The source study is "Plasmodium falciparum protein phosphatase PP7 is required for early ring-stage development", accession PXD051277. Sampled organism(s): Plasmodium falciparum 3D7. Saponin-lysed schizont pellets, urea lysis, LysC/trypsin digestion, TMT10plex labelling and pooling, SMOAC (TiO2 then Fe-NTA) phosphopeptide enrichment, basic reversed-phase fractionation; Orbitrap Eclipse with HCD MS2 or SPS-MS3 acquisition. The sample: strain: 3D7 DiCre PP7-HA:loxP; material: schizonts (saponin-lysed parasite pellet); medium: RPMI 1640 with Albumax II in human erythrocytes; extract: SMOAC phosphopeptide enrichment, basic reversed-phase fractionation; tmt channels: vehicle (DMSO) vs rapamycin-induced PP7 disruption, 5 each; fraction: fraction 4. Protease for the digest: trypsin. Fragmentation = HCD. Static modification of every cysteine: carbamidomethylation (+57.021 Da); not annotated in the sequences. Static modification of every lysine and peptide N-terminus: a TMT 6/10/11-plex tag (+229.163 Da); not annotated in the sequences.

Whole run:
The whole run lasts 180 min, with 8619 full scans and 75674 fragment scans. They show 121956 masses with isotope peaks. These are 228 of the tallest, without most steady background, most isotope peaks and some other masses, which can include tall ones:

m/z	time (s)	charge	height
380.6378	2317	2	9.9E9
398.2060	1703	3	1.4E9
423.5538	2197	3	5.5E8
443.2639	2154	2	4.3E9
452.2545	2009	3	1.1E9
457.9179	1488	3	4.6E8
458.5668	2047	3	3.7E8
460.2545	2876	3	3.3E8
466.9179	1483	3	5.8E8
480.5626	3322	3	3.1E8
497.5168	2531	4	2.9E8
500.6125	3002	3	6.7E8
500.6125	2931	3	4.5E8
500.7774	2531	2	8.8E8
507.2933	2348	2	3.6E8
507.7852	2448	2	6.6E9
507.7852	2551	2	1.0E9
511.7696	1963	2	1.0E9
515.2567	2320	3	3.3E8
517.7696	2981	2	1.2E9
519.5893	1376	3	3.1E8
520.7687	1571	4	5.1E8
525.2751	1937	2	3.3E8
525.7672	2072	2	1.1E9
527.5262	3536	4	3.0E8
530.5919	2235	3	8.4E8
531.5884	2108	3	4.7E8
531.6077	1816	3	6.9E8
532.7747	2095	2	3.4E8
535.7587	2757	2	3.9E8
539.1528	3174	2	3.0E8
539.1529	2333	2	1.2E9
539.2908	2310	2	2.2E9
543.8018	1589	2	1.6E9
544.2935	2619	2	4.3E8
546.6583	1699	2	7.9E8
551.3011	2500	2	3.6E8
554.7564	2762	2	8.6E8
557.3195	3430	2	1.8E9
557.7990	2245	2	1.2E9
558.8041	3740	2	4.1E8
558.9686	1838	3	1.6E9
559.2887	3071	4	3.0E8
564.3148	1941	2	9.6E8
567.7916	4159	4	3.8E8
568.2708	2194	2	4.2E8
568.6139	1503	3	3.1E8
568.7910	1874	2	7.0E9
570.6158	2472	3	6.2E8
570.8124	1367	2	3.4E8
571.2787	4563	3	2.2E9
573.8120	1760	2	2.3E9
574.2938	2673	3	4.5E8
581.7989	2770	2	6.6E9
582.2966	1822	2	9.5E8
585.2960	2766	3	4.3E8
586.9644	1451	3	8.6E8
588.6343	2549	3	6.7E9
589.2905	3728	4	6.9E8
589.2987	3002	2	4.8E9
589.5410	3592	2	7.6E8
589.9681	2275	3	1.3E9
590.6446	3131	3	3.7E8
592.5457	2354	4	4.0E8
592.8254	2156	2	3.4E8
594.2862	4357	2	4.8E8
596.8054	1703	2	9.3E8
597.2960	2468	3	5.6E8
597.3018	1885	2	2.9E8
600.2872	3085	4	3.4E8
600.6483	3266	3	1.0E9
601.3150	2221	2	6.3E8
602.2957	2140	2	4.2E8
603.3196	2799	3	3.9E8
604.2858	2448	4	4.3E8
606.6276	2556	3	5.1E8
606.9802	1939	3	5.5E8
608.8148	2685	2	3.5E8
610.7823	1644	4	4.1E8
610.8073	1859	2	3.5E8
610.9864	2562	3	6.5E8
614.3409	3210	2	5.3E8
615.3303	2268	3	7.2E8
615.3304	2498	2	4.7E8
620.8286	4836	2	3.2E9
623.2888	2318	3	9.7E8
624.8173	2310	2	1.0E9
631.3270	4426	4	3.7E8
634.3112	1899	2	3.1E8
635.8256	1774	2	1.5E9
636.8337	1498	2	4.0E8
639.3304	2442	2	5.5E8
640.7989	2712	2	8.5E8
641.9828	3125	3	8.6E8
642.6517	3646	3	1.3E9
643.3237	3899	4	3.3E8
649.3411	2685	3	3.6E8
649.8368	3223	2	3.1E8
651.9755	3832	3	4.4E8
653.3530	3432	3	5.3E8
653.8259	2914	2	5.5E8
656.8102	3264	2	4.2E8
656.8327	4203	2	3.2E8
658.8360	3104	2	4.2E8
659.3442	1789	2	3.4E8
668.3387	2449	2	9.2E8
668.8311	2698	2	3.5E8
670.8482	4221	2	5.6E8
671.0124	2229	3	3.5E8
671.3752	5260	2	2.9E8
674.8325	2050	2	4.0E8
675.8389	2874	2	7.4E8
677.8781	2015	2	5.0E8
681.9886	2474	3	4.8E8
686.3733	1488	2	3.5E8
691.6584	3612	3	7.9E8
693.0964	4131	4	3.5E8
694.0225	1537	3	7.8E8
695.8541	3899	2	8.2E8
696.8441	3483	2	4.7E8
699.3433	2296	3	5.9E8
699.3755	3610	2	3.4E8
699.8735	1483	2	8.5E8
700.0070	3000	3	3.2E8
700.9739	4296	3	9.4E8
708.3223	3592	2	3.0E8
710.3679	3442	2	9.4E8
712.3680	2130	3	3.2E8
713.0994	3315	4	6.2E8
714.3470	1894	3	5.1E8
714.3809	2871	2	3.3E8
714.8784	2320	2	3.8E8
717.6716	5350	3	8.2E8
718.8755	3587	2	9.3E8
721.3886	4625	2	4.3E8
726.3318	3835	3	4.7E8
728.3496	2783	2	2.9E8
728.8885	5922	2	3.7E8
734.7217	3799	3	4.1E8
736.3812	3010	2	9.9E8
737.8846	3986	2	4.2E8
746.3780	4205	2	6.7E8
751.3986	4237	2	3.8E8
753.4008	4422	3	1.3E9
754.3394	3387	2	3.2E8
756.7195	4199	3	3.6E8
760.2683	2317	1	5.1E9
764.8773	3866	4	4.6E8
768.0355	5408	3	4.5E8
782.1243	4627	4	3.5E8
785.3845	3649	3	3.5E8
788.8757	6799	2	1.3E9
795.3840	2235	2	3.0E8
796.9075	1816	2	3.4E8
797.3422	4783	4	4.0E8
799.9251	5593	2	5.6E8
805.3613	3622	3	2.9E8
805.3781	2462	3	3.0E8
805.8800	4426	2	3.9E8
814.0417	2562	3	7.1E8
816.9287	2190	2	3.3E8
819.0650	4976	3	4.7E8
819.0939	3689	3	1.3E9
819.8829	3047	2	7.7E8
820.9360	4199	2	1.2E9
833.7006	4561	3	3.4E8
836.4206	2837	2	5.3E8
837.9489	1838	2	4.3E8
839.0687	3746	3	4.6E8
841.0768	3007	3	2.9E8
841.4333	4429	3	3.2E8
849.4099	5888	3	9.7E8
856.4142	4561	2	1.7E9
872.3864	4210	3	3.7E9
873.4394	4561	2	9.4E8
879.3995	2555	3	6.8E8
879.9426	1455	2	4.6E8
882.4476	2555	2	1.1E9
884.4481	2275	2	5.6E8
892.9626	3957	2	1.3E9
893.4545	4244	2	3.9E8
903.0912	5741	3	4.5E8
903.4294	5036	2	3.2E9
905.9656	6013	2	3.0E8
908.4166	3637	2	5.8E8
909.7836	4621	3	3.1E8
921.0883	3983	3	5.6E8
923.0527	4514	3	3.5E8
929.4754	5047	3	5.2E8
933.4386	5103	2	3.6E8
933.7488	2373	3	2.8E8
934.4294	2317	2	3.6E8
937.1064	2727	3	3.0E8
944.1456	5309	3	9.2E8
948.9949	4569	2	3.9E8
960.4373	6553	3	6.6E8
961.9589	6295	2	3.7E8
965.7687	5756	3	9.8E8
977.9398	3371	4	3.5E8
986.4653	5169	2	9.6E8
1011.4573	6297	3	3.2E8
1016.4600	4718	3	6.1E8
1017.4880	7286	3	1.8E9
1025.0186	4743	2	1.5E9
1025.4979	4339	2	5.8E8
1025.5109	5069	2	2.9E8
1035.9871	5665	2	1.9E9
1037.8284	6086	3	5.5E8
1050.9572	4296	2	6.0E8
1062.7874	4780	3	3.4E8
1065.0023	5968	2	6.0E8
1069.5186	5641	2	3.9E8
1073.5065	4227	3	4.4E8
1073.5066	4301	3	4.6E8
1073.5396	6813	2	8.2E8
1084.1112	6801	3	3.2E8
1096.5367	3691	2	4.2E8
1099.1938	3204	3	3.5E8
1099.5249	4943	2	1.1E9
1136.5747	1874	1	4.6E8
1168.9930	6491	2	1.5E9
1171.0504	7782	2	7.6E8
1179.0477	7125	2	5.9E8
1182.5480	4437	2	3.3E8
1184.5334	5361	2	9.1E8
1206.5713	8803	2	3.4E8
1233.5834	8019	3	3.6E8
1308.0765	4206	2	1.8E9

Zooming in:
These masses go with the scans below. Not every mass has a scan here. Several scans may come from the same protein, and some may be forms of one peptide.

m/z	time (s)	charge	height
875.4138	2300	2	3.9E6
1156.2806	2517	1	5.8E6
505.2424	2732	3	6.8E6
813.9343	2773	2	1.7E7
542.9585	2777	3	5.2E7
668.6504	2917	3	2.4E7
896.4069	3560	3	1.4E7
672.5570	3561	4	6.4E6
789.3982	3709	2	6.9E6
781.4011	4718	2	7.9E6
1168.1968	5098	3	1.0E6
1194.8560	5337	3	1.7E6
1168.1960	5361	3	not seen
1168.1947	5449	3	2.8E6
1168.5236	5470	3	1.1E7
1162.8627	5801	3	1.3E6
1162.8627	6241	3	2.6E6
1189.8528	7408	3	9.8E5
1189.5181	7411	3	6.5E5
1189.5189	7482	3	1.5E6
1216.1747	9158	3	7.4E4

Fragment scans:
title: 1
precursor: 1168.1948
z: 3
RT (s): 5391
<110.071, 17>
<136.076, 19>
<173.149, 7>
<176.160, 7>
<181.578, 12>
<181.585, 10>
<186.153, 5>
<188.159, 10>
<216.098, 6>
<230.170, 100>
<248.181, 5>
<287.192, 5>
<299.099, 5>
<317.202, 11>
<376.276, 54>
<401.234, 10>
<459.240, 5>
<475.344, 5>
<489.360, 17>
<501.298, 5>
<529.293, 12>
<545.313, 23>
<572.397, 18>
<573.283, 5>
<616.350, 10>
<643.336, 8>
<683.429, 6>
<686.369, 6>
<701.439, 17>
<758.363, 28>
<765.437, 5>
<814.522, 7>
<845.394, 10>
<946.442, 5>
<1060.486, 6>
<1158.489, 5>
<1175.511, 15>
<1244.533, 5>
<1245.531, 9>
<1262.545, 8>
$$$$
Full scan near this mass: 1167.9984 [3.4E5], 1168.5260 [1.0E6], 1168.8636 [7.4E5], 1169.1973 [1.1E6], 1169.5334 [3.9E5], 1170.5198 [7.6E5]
Fragment ions:
y1 376.276
y2 489.360
y4 765.437
b1 287.192
b2 401.234
b3 529.293
b4 643.336
b5 758.363
b6 845.394
b7 946.442
b8 1060.486
b9 1175.511
b10 1262.545
y3-CH4SO 572.397
y4-CH4SO 701.439
y5-CH4SO 814.522
b9-NH3 1158.489
b10-H2O 1244.533
a3 501.298
TN internal 216.098
Y immonium 136.076
whole tag 230.170
First choice: GNQNDSTNDSIYNTSSNNSS(+79.97)NTLEM(+15.99)LK
Probability: 20%
Competing matches: GNQNDSTNDSIYNTSSNNS(+79.97)SNTLEM(+15.99)LK 15%; GNQNDSTNDSIYNTSSNNSSNT(+79.97)LEM(+15.99)LK 15%; GNQNDSTNDSIYNTS(+79.97)SNNSSNTLEM(+15.99)LK 15%; other 35%
Same sequence; the site is what is uncertain.
Protein: Importin subunit alpha (PF3D7_0812400, Q8IAW0), if the peptide is right

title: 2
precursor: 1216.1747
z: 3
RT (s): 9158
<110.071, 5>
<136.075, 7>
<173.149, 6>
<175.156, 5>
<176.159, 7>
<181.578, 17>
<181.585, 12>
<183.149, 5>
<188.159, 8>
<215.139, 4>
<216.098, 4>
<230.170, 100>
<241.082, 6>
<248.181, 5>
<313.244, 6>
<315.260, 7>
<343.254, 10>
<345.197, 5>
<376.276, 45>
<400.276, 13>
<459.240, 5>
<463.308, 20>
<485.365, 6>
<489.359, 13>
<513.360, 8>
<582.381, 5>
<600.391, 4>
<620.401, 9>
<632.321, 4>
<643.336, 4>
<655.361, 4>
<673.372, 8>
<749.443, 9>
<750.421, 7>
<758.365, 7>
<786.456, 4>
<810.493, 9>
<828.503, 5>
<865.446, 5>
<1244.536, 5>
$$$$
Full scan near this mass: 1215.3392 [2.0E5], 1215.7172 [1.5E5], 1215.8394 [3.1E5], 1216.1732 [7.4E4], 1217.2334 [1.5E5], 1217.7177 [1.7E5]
Fragment ions: none
First choice: unassigned

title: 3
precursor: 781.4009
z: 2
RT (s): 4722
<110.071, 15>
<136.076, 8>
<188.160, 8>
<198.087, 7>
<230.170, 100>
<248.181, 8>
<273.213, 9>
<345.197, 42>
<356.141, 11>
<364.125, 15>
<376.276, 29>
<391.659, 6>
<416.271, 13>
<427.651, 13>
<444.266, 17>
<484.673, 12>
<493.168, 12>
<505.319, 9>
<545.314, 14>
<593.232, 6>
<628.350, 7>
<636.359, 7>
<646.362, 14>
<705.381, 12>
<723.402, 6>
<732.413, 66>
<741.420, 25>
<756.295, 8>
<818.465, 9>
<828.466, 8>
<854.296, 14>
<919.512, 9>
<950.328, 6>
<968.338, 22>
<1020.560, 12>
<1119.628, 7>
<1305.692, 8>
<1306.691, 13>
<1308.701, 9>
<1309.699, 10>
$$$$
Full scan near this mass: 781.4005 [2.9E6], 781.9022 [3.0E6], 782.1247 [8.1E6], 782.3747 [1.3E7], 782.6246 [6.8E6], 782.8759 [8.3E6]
Fragment ions:
y1 376.276
y2 505.319
y3 636.359
b1 345.197
b2 444.266
b3 545.314
b4 646.362
y4-H3PO4 705.381
y5-H3PO4 818.465
y6-H3PO4 919.512
y7-H3PO4 1020.560
y8-H3PO4 1119.628
b4-H2O 628.350
b6-H3PO4 828.466
a2 416.271
prec-H3PO4(2+) 732.413
whole tag 230.170
First choice: DVTTLS(+79.97)MEK
Probability: 99%
Protein: RING zinc finger protein, putative (PF3D7_0728600, Q8IBH2)

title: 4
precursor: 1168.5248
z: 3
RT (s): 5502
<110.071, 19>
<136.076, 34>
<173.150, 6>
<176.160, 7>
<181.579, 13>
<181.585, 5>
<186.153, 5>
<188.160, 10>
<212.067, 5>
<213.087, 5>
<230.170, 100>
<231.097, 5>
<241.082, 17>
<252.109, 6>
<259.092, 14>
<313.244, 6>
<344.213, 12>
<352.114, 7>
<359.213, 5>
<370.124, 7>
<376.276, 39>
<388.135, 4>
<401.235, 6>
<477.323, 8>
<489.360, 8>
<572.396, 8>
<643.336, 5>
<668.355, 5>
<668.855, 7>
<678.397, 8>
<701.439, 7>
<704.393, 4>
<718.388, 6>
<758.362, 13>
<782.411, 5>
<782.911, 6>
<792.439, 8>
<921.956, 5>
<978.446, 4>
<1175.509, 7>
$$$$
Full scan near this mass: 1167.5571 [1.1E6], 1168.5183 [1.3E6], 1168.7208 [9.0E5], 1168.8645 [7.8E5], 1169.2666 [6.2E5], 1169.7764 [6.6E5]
Fragment ions:
y1 376.276
y2 489.360
b2 401.235
b4 643.336
b5 758.362
b9 1175.509
y3-CH4SO 572.396
y4-CH4SO 701.439
Y immonium 136.076
whole tag 230.170
First choice: GNQNDSTNDSIY(+79.97)NTSSNNSSNTLEM(+15.99)LK via the M+1 peak
Probability: 5%
Competing matches: GNQNDSTNDS(+79.97)IYNTSSNNSSNTLEM(+15.99)LK via the M+1 peak 5%; GNQNDSTNDSIYNTSSNNSSNT(+79.97)LEM(+15.99)LK via the M+1 peak 5%; GNQNDSTNDSIYNTSSNNSS(+79.97)NTLEM(+15.99)LK via the M+1 peak 5%; other 80%
Same sequence; the site is what is uncertain.
Protein: Importin subunit alpha (PF3D7_0812400, Q8IAW0), if the peptide is right

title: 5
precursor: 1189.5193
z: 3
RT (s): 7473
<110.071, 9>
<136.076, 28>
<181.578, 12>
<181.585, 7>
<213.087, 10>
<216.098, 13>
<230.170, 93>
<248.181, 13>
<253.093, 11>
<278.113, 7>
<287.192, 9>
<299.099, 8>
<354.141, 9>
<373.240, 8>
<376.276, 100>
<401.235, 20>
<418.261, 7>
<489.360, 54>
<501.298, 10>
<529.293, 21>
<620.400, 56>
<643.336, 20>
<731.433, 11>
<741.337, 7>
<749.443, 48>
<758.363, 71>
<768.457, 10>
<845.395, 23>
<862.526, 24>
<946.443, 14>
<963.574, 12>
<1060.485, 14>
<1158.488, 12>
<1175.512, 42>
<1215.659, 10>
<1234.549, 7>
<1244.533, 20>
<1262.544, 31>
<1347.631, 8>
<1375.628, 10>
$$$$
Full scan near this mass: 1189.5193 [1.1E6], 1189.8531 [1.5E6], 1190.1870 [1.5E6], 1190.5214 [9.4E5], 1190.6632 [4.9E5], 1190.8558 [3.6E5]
Fragment ions:
y1 376.276
y2 489.360
y3 620.400
y4 749.443
y5 862.526
y6 963.574
b1 287.192
b2 401.235
b3 529.293
b4 643.336
b5 758.363
b6 845.395
b7 946.443
b8 1060.485
b9 1175.512
b10 1262.544
b11 1375.628
y4-H2O 731.433
b5-NH3 741.337
b9-NH3 1158.488
b10-H2O 1244.533
a2 373.240
a3 501.298
a10 1234.549
a11 1347.631
TN internal 216.098
YN internal 278.113
Y immonium 136.076
whole tag 230.170
First choice: GNQNDSTNDSIYNTSSNNS(+79.97)S(+79.97)NTLEMLK
Probability: 15%
Competing matches: GNQNDSTNDSIYNTS(+79.97)SNNSS(+79.97)NTLEMLK 10%; GNQNDSTNDSIYNTSS(+79.97)NNSS(+79.97)NTLEMLK 10%; GNQNDSTNDSIYNTS(+79.97)SNNS(+79.97)SNTLEMLK 10%; other 55%
Same sequence; the site is what is uncertain.
Protein: Importin subunit alpha (PF3D7_0812400, Q8IAW0), if the peptide is right

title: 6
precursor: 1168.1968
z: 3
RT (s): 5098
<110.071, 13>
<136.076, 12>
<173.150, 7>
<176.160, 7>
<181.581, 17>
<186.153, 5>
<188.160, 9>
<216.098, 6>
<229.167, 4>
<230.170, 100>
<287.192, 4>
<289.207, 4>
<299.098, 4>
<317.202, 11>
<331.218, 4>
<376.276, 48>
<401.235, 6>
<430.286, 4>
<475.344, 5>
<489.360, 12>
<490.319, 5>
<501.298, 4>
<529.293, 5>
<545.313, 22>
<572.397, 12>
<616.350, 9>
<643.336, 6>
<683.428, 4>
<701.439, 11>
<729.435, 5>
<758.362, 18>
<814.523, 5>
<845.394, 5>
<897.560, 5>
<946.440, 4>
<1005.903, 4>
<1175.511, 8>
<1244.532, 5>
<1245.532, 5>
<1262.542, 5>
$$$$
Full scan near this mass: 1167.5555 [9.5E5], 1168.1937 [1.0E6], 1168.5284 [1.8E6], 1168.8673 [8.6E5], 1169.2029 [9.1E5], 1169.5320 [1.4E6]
Fragment ions:
y1 376.276
y2 489.360
b1 287.192
b2 401.235
b3 529.293
b4 643.336
b5 758.362
b6 845.394
b7 946.440
b9 1175.511
b10 1262.542
y3-CH4SO 572.397
y4-CH4SO 701.439
y5-CH4SO 814.523
b10-H2O 1244.532
a3 501.298
Y immonium 136.076
whole tag 230.170
b10-H2O M+1 1245.532
First choice: GNQNDSTNDSIYNTSSNNSSNT(+79.97)LEM(+15.99)LK
Probability: 15%
Competing matches: GNQNDSTNDSIYNTSSNNSS(+79.97)NTLEM(+15.99)LK 15%; GNQNDSTNDSIYNTSSNNS(+79.97)SNTLEM(+15.99)LK 15%; GNQNDSTNDSIYNTS(+79.97)SNNSSNTLEM(+15.99)LK 10%; other 45%
Same sequence; the site is what is uncertain.
Protein: Importin subunit alpha (PF3D7_0812400, Q8IAW0), if the peptide is right

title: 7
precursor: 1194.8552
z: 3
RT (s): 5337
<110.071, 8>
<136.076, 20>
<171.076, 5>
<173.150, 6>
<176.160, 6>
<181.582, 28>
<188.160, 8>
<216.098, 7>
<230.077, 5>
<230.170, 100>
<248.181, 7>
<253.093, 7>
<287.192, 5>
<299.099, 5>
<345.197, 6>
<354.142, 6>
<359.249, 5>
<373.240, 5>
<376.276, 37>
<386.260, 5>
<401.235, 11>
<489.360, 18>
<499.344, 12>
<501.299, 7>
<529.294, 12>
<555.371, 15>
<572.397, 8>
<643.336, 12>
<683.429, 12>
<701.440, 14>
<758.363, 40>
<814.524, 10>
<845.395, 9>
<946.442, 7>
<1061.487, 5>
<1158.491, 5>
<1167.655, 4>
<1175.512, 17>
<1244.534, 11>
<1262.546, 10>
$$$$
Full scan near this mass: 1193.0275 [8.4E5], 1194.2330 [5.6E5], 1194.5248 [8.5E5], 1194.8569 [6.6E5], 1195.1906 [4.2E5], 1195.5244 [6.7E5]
Fragment ions:
y1 376.276
y2 489.360
b1 287.192
b2 401.235
b3 529.294
b4 643.336
b5 758.363
b6 845.395
b7 946.442
b9 1175.512
b10 1262.546
y1-NH3 359.249
y3-CH4SO 572.397
y4-CH4SO 701.440
y5-CH4SO 814.524
b9-NH3 1158.491
b10-H2O 1244.534
a2 373.240
a3 501.299
TN internal 216.098
ND internal 230.077
Y immonium 136.076
whole tag 230.170
First choice: GNQNDSTNDSIYNTSSNNS(+79.97)SNT(+79.97)LEM(+15.99)LK
Probability: 10%
Competing matches: GNQNDSTNDSIYNTSSNNSS(+79.97)NT(+79.97)LEM(+15.99)LK 5%; GNQNDSTNDSIYNTS(+79.97)SNNSSNT(+79.97)LEM(+15.99)LK 5%; GNQNDSTNDSIYNTSS(+79.97)NNSSNT(+79.97)LEM(+15.99)LK 5%; other 75%
Same sequence; the site is what is uncertain.
Protein: Importin subunit alpha (PF3D7_0812400, Q8IAW0), if the peptide is right

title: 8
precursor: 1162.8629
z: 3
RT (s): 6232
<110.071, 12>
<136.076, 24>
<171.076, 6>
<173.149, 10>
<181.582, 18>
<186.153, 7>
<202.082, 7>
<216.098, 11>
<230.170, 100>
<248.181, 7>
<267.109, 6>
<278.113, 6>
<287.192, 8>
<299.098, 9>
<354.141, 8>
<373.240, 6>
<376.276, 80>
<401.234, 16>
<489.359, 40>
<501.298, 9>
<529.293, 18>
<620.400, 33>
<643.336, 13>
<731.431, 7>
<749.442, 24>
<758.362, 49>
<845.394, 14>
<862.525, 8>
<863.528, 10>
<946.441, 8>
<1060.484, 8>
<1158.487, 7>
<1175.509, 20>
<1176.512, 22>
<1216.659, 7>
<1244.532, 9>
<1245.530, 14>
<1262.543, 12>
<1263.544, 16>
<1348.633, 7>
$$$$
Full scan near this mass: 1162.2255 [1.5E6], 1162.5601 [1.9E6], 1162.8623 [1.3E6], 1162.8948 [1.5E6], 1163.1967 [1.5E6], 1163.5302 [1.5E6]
Fragment ions:
y1 376.276
y2 489.359
y3 620.400
y4 749.442
y5 862.525
b1 287.192
b2 401.234
b3 529.293
b4 643.336
b5 758.362
b6 845.394
b7 946.441
b8 1060.484
b9 1175.509
b10 1262.543
y4-H2O 731.431
b9-NH3 1158.487
b10-H2O 1244.532
a2 373.240
a3 501.298
SN internal 202.082
TN internal 216.098
YN internal 278.113
Y immonium 136.076
whole tag 230.170
b9 M+1 1176.512
b10 M+1 1263.544
First choice: GNQNDSTNDSIYNTSSNNSS(+79.97)NTLEMLK
Probability: 25%
Competing matches: GNQNDSTNDSIYNTSSNNS(+79.97)SNTLEMLK 20%; GNQNDSTNDSIYNTS(+79.97)SNNSSNTLEMLK 15%; GNQNDSTNDSIYNTSS(+79.97)NNSSNTLEMLK 15%; other 25%
Same sequence; the site is what is uncertain.
Protein: Importin subunit alpha (PF3D7_0812400, Q8IAW0), if the peptide is right

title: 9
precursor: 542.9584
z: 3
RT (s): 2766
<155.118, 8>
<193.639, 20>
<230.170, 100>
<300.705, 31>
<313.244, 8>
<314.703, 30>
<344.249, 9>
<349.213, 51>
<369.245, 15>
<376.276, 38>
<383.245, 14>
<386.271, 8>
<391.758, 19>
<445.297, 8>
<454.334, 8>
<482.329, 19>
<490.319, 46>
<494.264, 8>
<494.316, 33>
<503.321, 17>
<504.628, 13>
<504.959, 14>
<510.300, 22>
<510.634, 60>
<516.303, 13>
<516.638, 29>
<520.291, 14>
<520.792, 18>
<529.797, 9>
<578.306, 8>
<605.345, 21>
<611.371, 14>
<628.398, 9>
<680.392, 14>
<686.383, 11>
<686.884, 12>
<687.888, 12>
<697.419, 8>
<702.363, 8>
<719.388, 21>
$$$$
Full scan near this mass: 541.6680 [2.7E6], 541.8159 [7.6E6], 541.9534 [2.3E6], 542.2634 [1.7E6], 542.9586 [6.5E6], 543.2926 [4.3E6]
Fragment ions:
y1 376.276
y2 490.319
y3 605.345
y4 719.388
b1 386.271
b1(2+) 193.639
b3 628.398
b3(2+) 314.703
y4-NH3 702.363
b2-NH3 482.329
b3-NH3 611.371
b4-H3PO4 697.419
b4-H3PO4(2+) 349.213
b7-H3PO4(2+) 520.291
prec-H3PO4(3+) 510.300
whole tag 230.170
b7-H3PO4(2+) M+1 520.792
First choice: RIES(+79.97)INDNK
Probability: 99%
Protein: RING zinc finger protein, putative (PF3D7_0728600, Q8IBH2)

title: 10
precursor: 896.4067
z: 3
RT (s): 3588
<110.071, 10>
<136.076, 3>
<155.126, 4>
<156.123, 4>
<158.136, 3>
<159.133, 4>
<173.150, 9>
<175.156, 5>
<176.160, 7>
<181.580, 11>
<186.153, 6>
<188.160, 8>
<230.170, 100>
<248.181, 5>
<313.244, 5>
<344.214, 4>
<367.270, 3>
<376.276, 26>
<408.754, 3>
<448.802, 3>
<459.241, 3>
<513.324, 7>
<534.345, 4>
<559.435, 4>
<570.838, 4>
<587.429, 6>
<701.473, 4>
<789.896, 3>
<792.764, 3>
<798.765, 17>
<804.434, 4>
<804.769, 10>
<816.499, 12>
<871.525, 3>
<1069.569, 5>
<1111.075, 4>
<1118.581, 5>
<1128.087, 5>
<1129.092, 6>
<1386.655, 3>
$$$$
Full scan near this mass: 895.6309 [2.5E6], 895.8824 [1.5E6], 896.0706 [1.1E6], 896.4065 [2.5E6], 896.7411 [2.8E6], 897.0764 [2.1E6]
Fragment ions:
y1 376.276
y2(2+) 367.270
y3(2+) 448.802
y4(2+) 513.324
y5(2+) 570.838
b1 587.429
b2 701.473
b3 816.499
b3(2+) 408.754
a1 559.435
Y immonium 136.076
whole tag 230.170
First choice: KNDS(+79.97)S(+79.97)DS(+79.97)DDEYKK
Probability: 95%
Protein: RING zinc finger protein, putative (PF3D7_0728600, Q8IBH2)

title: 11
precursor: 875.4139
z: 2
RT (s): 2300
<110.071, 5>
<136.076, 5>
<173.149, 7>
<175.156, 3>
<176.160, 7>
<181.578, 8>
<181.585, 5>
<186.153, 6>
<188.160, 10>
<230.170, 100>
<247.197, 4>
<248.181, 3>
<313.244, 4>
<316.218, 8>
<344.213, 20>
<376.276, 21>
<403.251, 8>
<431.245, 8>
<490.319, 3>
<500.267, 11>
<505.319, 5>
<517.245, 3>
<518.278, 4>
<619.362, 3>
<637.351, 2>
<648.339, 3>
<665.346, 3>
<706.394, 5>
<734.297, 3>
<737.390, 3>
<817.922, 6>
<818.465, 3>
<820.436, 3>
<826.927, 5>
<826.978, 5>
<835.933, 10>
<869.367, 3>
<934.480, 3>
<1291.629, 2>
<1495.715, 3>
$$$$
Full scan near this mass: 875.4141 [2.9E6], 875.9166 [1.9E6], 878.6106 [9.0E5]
Fragment ions:
y1 376.276
y2 505.319
y3 619.362
y4 706.394
y5 820.436
y6 934.480
b1 344.213
b2 431.245
b3-H3PO4 500.267
a1 316.218
a2 403.251
whole tag 230.170
First choice: NSS(+79.97)FANNSNEK
Probability: 95%
Protein: RING zinc finger protein, putative (PF3D7_0728600, Q8IBH2)

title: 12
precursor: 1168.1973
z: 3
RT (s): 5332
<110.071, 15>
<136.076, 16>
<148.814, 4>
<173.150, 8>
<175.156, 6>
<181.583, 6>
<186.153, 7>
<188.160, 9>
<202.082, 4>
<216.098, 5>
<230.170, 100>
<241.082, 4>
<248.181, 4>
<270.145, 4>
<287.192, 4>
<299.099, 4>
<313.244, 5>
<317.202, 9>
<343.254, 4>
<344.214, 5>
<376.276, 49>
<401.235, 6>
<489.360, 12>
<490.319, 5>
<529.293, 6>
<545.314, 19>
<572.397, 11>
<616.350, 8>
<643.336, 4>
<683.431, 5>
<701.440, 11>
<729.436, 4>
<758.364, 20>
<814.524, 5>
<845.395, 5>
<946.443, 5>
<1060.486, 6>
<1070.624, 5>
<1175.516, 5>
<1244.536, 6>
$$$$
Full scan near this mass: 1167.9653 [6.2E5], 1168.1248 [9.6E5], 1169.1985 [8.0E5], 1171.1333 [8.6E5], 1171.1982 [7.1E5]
Fragment ions:
y1 376.276
y2 489.360
b1 287.192
b2 401.235
b3 529.293
b4 643.336
b5 758.364
b6 845.395
b7 946.443
b8 1060.486
b9 1175.516
y3-CH4SO 572.397
y4-CH4SO 701.440
y5-CH4SO 814.524
b10-H3PO4 1244.536
Y immonium 136.076
whole tag 230.170
First choice: GNQNDSTNDS(+79.97)IYNTSSNNSSNTLEM(+15.99)LK
Probability: 25%
Competing matches: GNQNDSTNDSIYNTSSNNSSNT(+79.97)LEM(+15.99)LK 10%; GNQNDSTNDSIYNTSSNNSS(+79.97)NTLEM(+15.99)LK 10%; GNQNDSTNDSIYNTSSNNS(+79.97)SNTLEM(+15.99)LK 10%; other 45%
Same sequence; the site is what is uncertain.
Protein: Importin subunit alpha (PF3D7_0812400, Q8IAW0), if the peptide is right

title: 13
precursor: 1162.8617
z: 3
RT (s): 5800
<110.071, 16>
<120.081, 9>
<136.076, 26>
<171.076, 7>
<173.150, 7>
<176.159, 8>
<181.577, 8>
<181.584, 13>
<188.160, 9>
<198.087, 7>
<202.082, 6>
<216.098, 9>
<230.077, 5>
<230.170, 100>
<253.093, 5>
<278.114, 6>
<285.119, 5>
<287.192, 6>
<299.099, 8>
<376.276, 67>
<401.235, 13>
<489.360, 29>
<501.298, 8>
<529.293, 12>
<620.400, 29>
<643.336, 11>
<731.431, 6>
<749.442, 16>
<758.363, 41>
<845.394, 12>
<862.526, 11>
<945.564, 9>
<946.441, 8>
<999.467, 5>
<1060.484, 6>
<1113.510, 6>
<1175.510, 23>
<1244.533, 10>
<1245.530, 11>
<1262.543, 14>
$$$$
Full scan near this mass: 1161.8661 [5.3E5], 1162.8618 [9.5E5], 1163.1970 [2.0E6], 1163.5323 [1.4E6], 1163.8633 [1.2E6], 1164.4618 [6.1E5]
Fragment ions:
y1 376.276
y2 489.360
y3 620.400
y4 749.442
y5 862.526
b1 287.192
b2 401.235
b3 529.293
b4 643.336
b5 758.363
b6 845.394
b7 946.441
b8 1060.484
b9 1175.510
b10 1262.543
y4-H2O 731.431
y6-H3PO4 945.564
b10-H2O 1244.533
a3 501.298
TN-H2O internal 198.087
SN internal 202.082
TN internal 216.098
ND internal 230.077
YN internal 278.114
Y immonium 136.076
whole tag 230.170
b10-H2O M+1 1245.530
First choice: GNQNDSTNDSIYNTSSNNSSNT(+79.97)LEMLK
Probability: 50%
Competing matches: GNQNDSTNDSIYNTSSNNSS(+79.97)NTLEMLK 15%; GNQNDSTNDSIYNTSSNNS(+79.97)SNTLEMLK 10%; GNQNDSTNDSIYNTS(+79.97)SNNSSNTLEMLK 10%; other 15%
Same sequence; the site is what is uncertain.
Protein: Importin subunit alpha (PF3D7_0812400, Q8IAW0)

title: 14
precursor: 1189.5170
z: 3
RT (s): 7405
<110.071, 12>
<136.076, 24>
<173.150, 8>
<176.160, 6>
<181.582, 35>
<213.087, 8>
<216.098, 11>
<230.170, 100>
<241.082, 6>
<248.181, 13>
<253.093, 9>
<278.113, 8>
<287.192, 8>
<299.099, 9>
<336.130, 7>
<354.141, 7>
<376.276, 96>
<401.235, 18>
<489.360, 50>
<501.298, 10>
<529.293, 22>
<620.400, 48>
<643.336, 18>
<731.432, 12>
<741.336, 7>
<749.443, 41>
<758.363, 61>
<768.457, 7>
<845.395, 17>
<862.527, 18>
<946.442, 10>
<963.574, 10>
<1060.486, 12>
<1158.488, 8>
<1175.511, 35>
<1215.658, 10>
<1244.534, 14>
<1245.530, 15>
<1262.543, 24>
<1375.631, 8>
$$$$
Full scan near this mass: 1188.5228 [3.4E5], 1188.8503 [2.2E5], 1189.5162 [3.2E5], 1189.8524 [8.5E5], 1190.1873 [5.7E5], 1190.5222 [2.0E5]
Fragment ions:
y1 376.276
y2 489.360
y3 620.400
y4 749.443
y5 862.527
y6 963.574
b1 287.192
b2 401.235
b3 529.293
b4 643.336
b5 758.363
b6 845.395
b7 946.442
b8 1060.486
b9 1175.511
b10 1262.543
b11 1375.631
y4-H2O 731.432
b5-NH3 741.336
b9-NH3 1158.488
b10-H2O 1244.534
a3 501.298
TN internal 216.098
YN internal 278.113
Y immonium 136.076
whole tag 230.170
b10-H2O M+1 1245.530
First choice: GNQNDSTNDSIYNTSSNNS(+79.97)S(+79.97)NTLEMLK
Probability: 15%
Competing matches: GNQNDSTNDSIYNTS(+79.97)SNNSS(+79.97)NTLEMLK 10%; GNQNDSTNDSIYNTSS(+79.97)NNSS(+79.97)NTLEMLK 10%; GNQNDSTNDSIYNTS(+79.97)SNNS(+79.97)SNTLEMLK 10%; other 55%
Same sequence; the site is what is uncertain.
Protein: Importin subunit alpha (PF3D7_0812400, Q8IAW0), if the peptide is right

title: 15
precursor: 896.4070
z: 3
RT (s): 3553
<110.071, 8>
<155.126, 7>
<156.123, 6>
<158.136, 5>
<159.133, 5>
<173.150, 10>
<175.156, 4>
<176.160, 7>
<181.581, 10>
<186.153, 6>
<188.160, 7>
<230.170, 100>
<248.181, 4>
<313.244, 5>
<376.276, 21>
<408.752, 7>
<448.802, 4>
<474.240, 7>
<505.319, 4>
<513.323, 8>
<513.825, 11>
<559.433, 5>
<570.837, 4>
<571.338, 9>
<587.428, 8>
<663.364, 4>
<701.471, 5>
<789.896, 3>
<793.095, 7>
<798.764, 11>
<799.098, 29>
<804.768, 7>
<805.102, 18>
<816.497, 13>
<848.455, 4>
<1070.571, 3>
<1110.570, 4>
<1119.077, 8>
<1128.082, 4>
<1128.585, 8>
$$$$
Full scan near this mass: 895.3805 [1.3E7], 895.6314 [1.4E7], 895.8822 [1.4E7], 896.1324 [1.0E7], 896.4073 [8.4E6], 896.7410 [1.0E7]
The same precursor as scan 10. Recurring here: scan 10's b1, b2, b3, b3(2+), y1, y3(2+), y4(2+) and y5(2+).
Fragment ions:
y1 376.276
y3(2+) 448.802
y4(2+) 513.323
y5(2+) 570.837
b1 587.428
b2 701.471
b3 816.497
b3(2+) 408.752
a1 559.433
whole tag 230.170
First choice: KNDS(+79.97)S(+79.97)DS(+79.97)DDEYKK
Probability: 90%
Protein: RING zinc finger protein, putative (PF3D7_0728600, Q8IBH2)

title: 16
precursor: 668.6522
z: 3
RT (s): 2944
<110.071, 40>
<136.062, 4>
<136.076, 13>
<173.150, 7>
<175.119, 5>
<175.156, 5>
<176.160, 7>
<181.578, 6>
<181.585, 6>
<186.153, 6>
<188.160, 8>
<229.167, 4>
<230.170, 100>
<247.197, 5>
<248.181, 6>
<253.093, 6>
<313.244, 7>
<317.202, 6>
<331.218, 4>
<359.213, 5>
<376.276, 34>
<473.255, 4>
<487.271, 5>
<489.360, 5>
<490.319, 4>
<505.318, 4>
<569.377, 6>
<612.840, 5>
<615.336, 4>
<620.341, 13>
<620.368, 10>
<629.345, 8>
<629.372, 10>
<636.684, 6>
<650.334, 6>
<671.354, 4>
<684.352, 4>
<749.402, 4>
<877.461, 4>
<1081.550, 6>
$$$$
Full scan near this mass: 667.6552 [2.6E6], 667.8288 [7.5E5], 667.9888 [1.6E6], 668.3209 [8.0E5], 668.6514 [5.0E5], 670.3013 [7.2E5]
Fragment ions: none
First choice: none found

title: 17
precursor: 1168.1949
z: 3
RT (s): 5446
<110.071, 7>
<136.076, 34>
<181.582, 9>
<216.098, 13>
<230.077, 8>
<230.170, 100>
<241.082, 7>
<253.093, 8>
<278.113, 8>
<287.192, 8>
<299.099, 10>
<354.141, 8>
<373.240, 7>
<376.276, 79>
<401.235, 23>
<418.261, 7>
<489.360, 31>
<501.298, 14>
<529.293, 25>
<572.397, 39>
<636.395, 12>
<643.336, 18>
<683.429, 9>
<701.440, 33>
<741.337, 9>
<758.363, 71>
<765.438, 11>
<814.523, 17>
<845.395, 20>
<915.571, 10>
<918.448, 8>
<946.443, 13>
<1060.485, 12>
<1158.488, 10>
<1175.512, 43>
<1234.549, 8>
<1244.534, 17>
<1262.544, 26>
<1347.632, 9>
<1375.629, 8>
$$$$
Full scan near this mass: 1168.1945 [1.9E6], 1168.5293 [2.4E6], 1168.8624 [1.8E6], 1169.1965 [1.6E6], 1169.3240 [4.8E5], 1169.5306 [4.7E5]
Fragment ions:
y1 376.276
y2 489.360
y3 636.395
y4 765.438
y9 1347.632
b1 287.192
b2 401.235
b3 529.293
b4 643.336
b5 758.363
b6 845.395
b7 946.443
b8 1060.485
b9 1175.512
b10 1262.544
b11 1375.629
y3-CH4SO 572.397
y4-CH4SO 701.440
y5-CH4SO 814.523
b5-NH3 741.337
b9-NH3 1158.488
b10-H2O 1244.534
a2 373.240
a3 501.298
a7 918.448
a10 1234.549
TN internal 216.098
ND internal 230.077
YN internal 278.113
Y immonium 136.076
whole tag 230.170
First choice: GNQNDSTNDSIYNTSSNNSSNT(+79.97)LEM(+15.99)LK
Probability: 35%
Competing matches: GNQNDSTNDSIYNTSSNNSS(+79.97)NTLEM(+15.99)LK 25%; GNQNDSTNDSIYNTSSNNS(+79.97)SNTLEM(+15.99)LK 20%; GNQNDSTNDSIYNTS(+79.97)SNNSSNTLEM(+15.99)LK 5%; other 15%
Same sequence; the site is what is uncertain.
Protein: Importin subunit alpha (PF3D7_0812400, Q8IAW0)

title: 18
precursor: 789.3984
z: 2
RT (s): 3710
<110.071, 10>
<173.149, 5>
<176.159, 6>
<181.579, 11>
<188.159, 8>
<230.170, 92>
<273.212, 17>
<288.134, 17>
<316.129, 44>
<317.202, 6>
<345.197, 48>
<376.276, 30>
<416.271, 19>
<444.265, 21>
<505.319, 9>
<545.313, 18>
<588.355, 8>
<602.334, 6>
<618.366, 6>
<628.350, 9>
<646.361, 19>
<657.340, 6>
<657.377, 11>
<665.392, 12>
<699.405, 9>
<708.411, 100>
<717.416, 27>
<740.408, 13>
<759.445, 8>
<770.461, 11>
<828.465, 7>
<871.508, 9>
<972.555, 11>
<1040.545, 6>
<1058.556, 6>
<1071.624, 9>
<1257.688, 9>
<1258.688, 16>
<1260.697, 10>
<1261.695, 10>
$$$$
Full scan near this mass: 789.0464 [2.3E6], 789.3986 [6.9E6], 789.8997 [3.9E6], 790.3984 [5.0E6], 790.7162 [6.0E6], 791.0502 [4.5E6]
Compared with scan 3, the neutral mass is about 16.00 Da heavier. The peaks in common include that scan's b1, b2, b3, b4, y1 and y2.
Fragment ions:
y1 376.276
y2 505.319
b1 345.197
b2 444.265
b3 545.313
b4 646.361
b5 759.445
y3-CH4SO 588.355
b4-H2O 628.350
b6-H3PO4 828.465
a1 317.202
a2 416.271
a4 618.366
prec-H3PO4(2+) 740.408
whole tag 230.170
First choice: DVTTLS(+79.97)M(+15.99)EK
Probability: 99%
Protein: RING zinc finger protein, putative (PF3D7_0728600, Q8IBH2)

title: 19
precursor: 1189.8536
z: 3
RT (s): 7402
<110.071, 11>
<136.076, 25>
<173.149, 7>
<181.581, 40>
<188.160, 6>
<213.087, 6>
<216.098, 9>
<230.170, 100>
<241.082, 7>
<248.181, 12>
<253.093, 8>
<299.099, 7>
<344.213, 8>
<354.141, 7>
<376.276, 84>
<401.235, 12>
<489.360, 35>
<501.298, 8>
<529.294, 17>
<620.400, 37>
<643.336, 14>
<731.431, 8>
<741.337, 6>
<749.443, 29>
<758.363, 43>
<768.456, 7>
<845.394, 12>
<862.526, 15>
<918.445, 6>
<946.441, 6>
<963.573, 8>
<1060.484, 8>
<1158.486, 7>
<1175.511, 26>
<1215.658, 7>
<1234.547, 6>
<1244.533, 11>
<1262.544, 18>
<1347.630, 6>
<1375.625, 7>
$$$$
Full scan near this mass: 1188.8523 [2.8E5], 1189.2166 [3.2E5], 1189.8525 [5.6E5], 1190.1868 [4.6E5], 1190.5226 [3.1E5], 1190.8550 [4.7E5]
Fragment ions:
y1 376.276
y2 489.360
y3 620.400
y4 749.443
y5 862.526
y6 963.573
b2 401.235
b3 529.294
b4 643.336
b5 758.363
b6 845.394
b7 946.441
b8 1060.484
b9 1175.511
b10 1262.544
b11 1375.625
y4-H2O 731.431
b5-NH3 741.337
b9-NH3 1158.486
b10-H2O 1244.533
a3 501.298
a7 918.445
a10 1234.547
a11 1347.630
TN internal 216.098
Y immonium 136.076
whole tag 230.170
First choice: GNQNDSTNDSIYNTSSNNS(+79.97)S(+79.97)NTLEMLK via the M+1 peak
Probability: 15%
Competing matches: GNQNDSTNDSIYNTS(+79.97)SNNSS(+79.97)NTLEMLK via the M+1 peak 10%; GNQNDSTNDSIYNTSS(+79.97)NNSS(+79.97)NTLEMLK via the M+1 peak 10%; GNQNDSTNDSIYNTS(+79.97)SNNS(+79.97)SNTLEMLK via the M+1 peak 10%; other 55%
Same sequence; the site is what is uncertain.
Protein: Importin subunit alpha (PF3D7_0812400, Q8IAW0), if the peptide is right

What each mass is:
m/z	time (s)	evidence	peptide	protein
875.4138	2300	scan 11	NSS(+79.97)FANNSNEK	RING zinc finger protein, putative (Q8IBH2)
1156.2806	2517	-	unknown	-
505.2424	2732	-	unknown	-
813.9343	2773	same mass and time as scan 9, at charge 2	RIES(+79.97)INDNK	RING zinc finger protein, putative (Q8IBH2)
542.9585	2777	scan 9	RIES(+79.97)INDNK	RING zinc finger protein, putative (Q8IBH2)
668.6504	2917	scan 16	unknown	-
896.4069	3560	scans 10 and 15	KNDS(+79.97)S(+79.97)DS(+79.97)DDEYKK	RING zinc finger protein, putative (Q8IBH2)
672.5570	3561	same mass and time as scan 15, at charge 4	KNDS(+79.97)S(+79.97)DS(+79.97)DDEYKK	RING zinc finger protein, putative (Q8IBH2)
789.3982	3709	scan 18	DVTTLS(+79.97)M(+15.99)EK	RING zinc finger protein, putative (Q8IBH2)
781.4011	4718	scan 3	DVTTLS(+79.97)MEK	RING zinc finger protein, putative (Q8IBH2)
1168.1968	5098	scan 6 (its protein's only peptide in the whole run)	GNQNDSTNDSIYNTSSNNSSNT(+79.97)LEM(+15.99)LK (only a guess)	Importin subunit alpha (Q8IAW0), if the peptide is right (rests on one peptide)
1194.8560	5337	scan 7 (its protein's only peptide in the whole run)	GNQNDSTNDSIYNTSSNNS(+79.97)SNT(+79.97)LEM(+15.99)LK (only a guess)	Importin subunit alpha (Q8IAW0), if the peptide is right (rests on one peptide)
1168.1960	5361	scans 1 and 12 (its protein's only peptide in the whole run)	GNQNDSTNDS(+79.97)IYNTSSNNSSNTLEM(+15.99)LK (only a guess)	Importin subunit alpha (Q8IAW0), if the peptide is right (rests on one peptide)
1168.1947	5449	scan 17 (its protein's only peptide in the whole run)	GNQNDSTNDSIYNTSSNNSSNT(+79.97)LEM(+15.99)LK (site uncertain)	Importin subunit alpha (Q8IAW0) (rests on one peptide)
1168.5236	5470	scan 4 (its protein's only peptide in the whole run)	GNQNDSTNDSIY(+79.97)NTSSNNSSNTLEM(+15.99)LK via the M+1 peak (only a guess)	Importin subunit alpha (Q8IAW0), if the peptide is right (rests on one peptide)
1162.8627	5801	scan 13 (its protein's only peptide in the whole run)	GNQNDSTNDSIYNTSSNNSSNT(+79.97)LEMLK (site uncertain)	Importin subunit alpha (Q8IAW0) (rests on one peptide)
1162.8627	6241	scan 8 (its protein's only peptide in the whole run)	GNQNDSTNDSIYNTSSNNSS(+79.97)NTLEMLK (only a guess)	Importin subunit alpha (Q8IAW0), if the peptide is right (rests on one peptide)
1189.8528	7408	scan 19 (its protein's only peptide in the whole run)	GNQNDSTNDSIYNTSSNNS(+79.97)S(+79.97)NTLEMLK via the M+1 peak (only a guess)	Importin subunit alpha (Q8IAW0), if the peptide is right (rests on one peptide)
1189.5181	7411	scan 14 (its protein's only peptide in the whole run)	GNQNDSTNDSIYNTSSNNS(+79.97)S(+79.97)NTLEMLK (only a guess)	Importin subunit alpha (Q8IAW0), if the peptide is right (rests on one peptide)
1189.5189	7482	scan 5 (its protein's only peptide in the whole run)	GNQNDSTNDSIYNTSSNNS(+79.97)S(+79.97)NTLEMLK (only a guess)	Importin subunit alpha (Q8IAW0), if the peptide is right (rests on one peptide)
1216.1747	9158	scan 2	unknown	-

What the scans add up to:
- Scans 3, 9, 10, 11, 15 and 18: 4 peptides of RING zinc finger protein, putative (PF3D7_0728600, Q8IBH2). These scans cover residues 102-110, 1172-1180, 1940-1952 and 2055-2065 of its 2162 residues.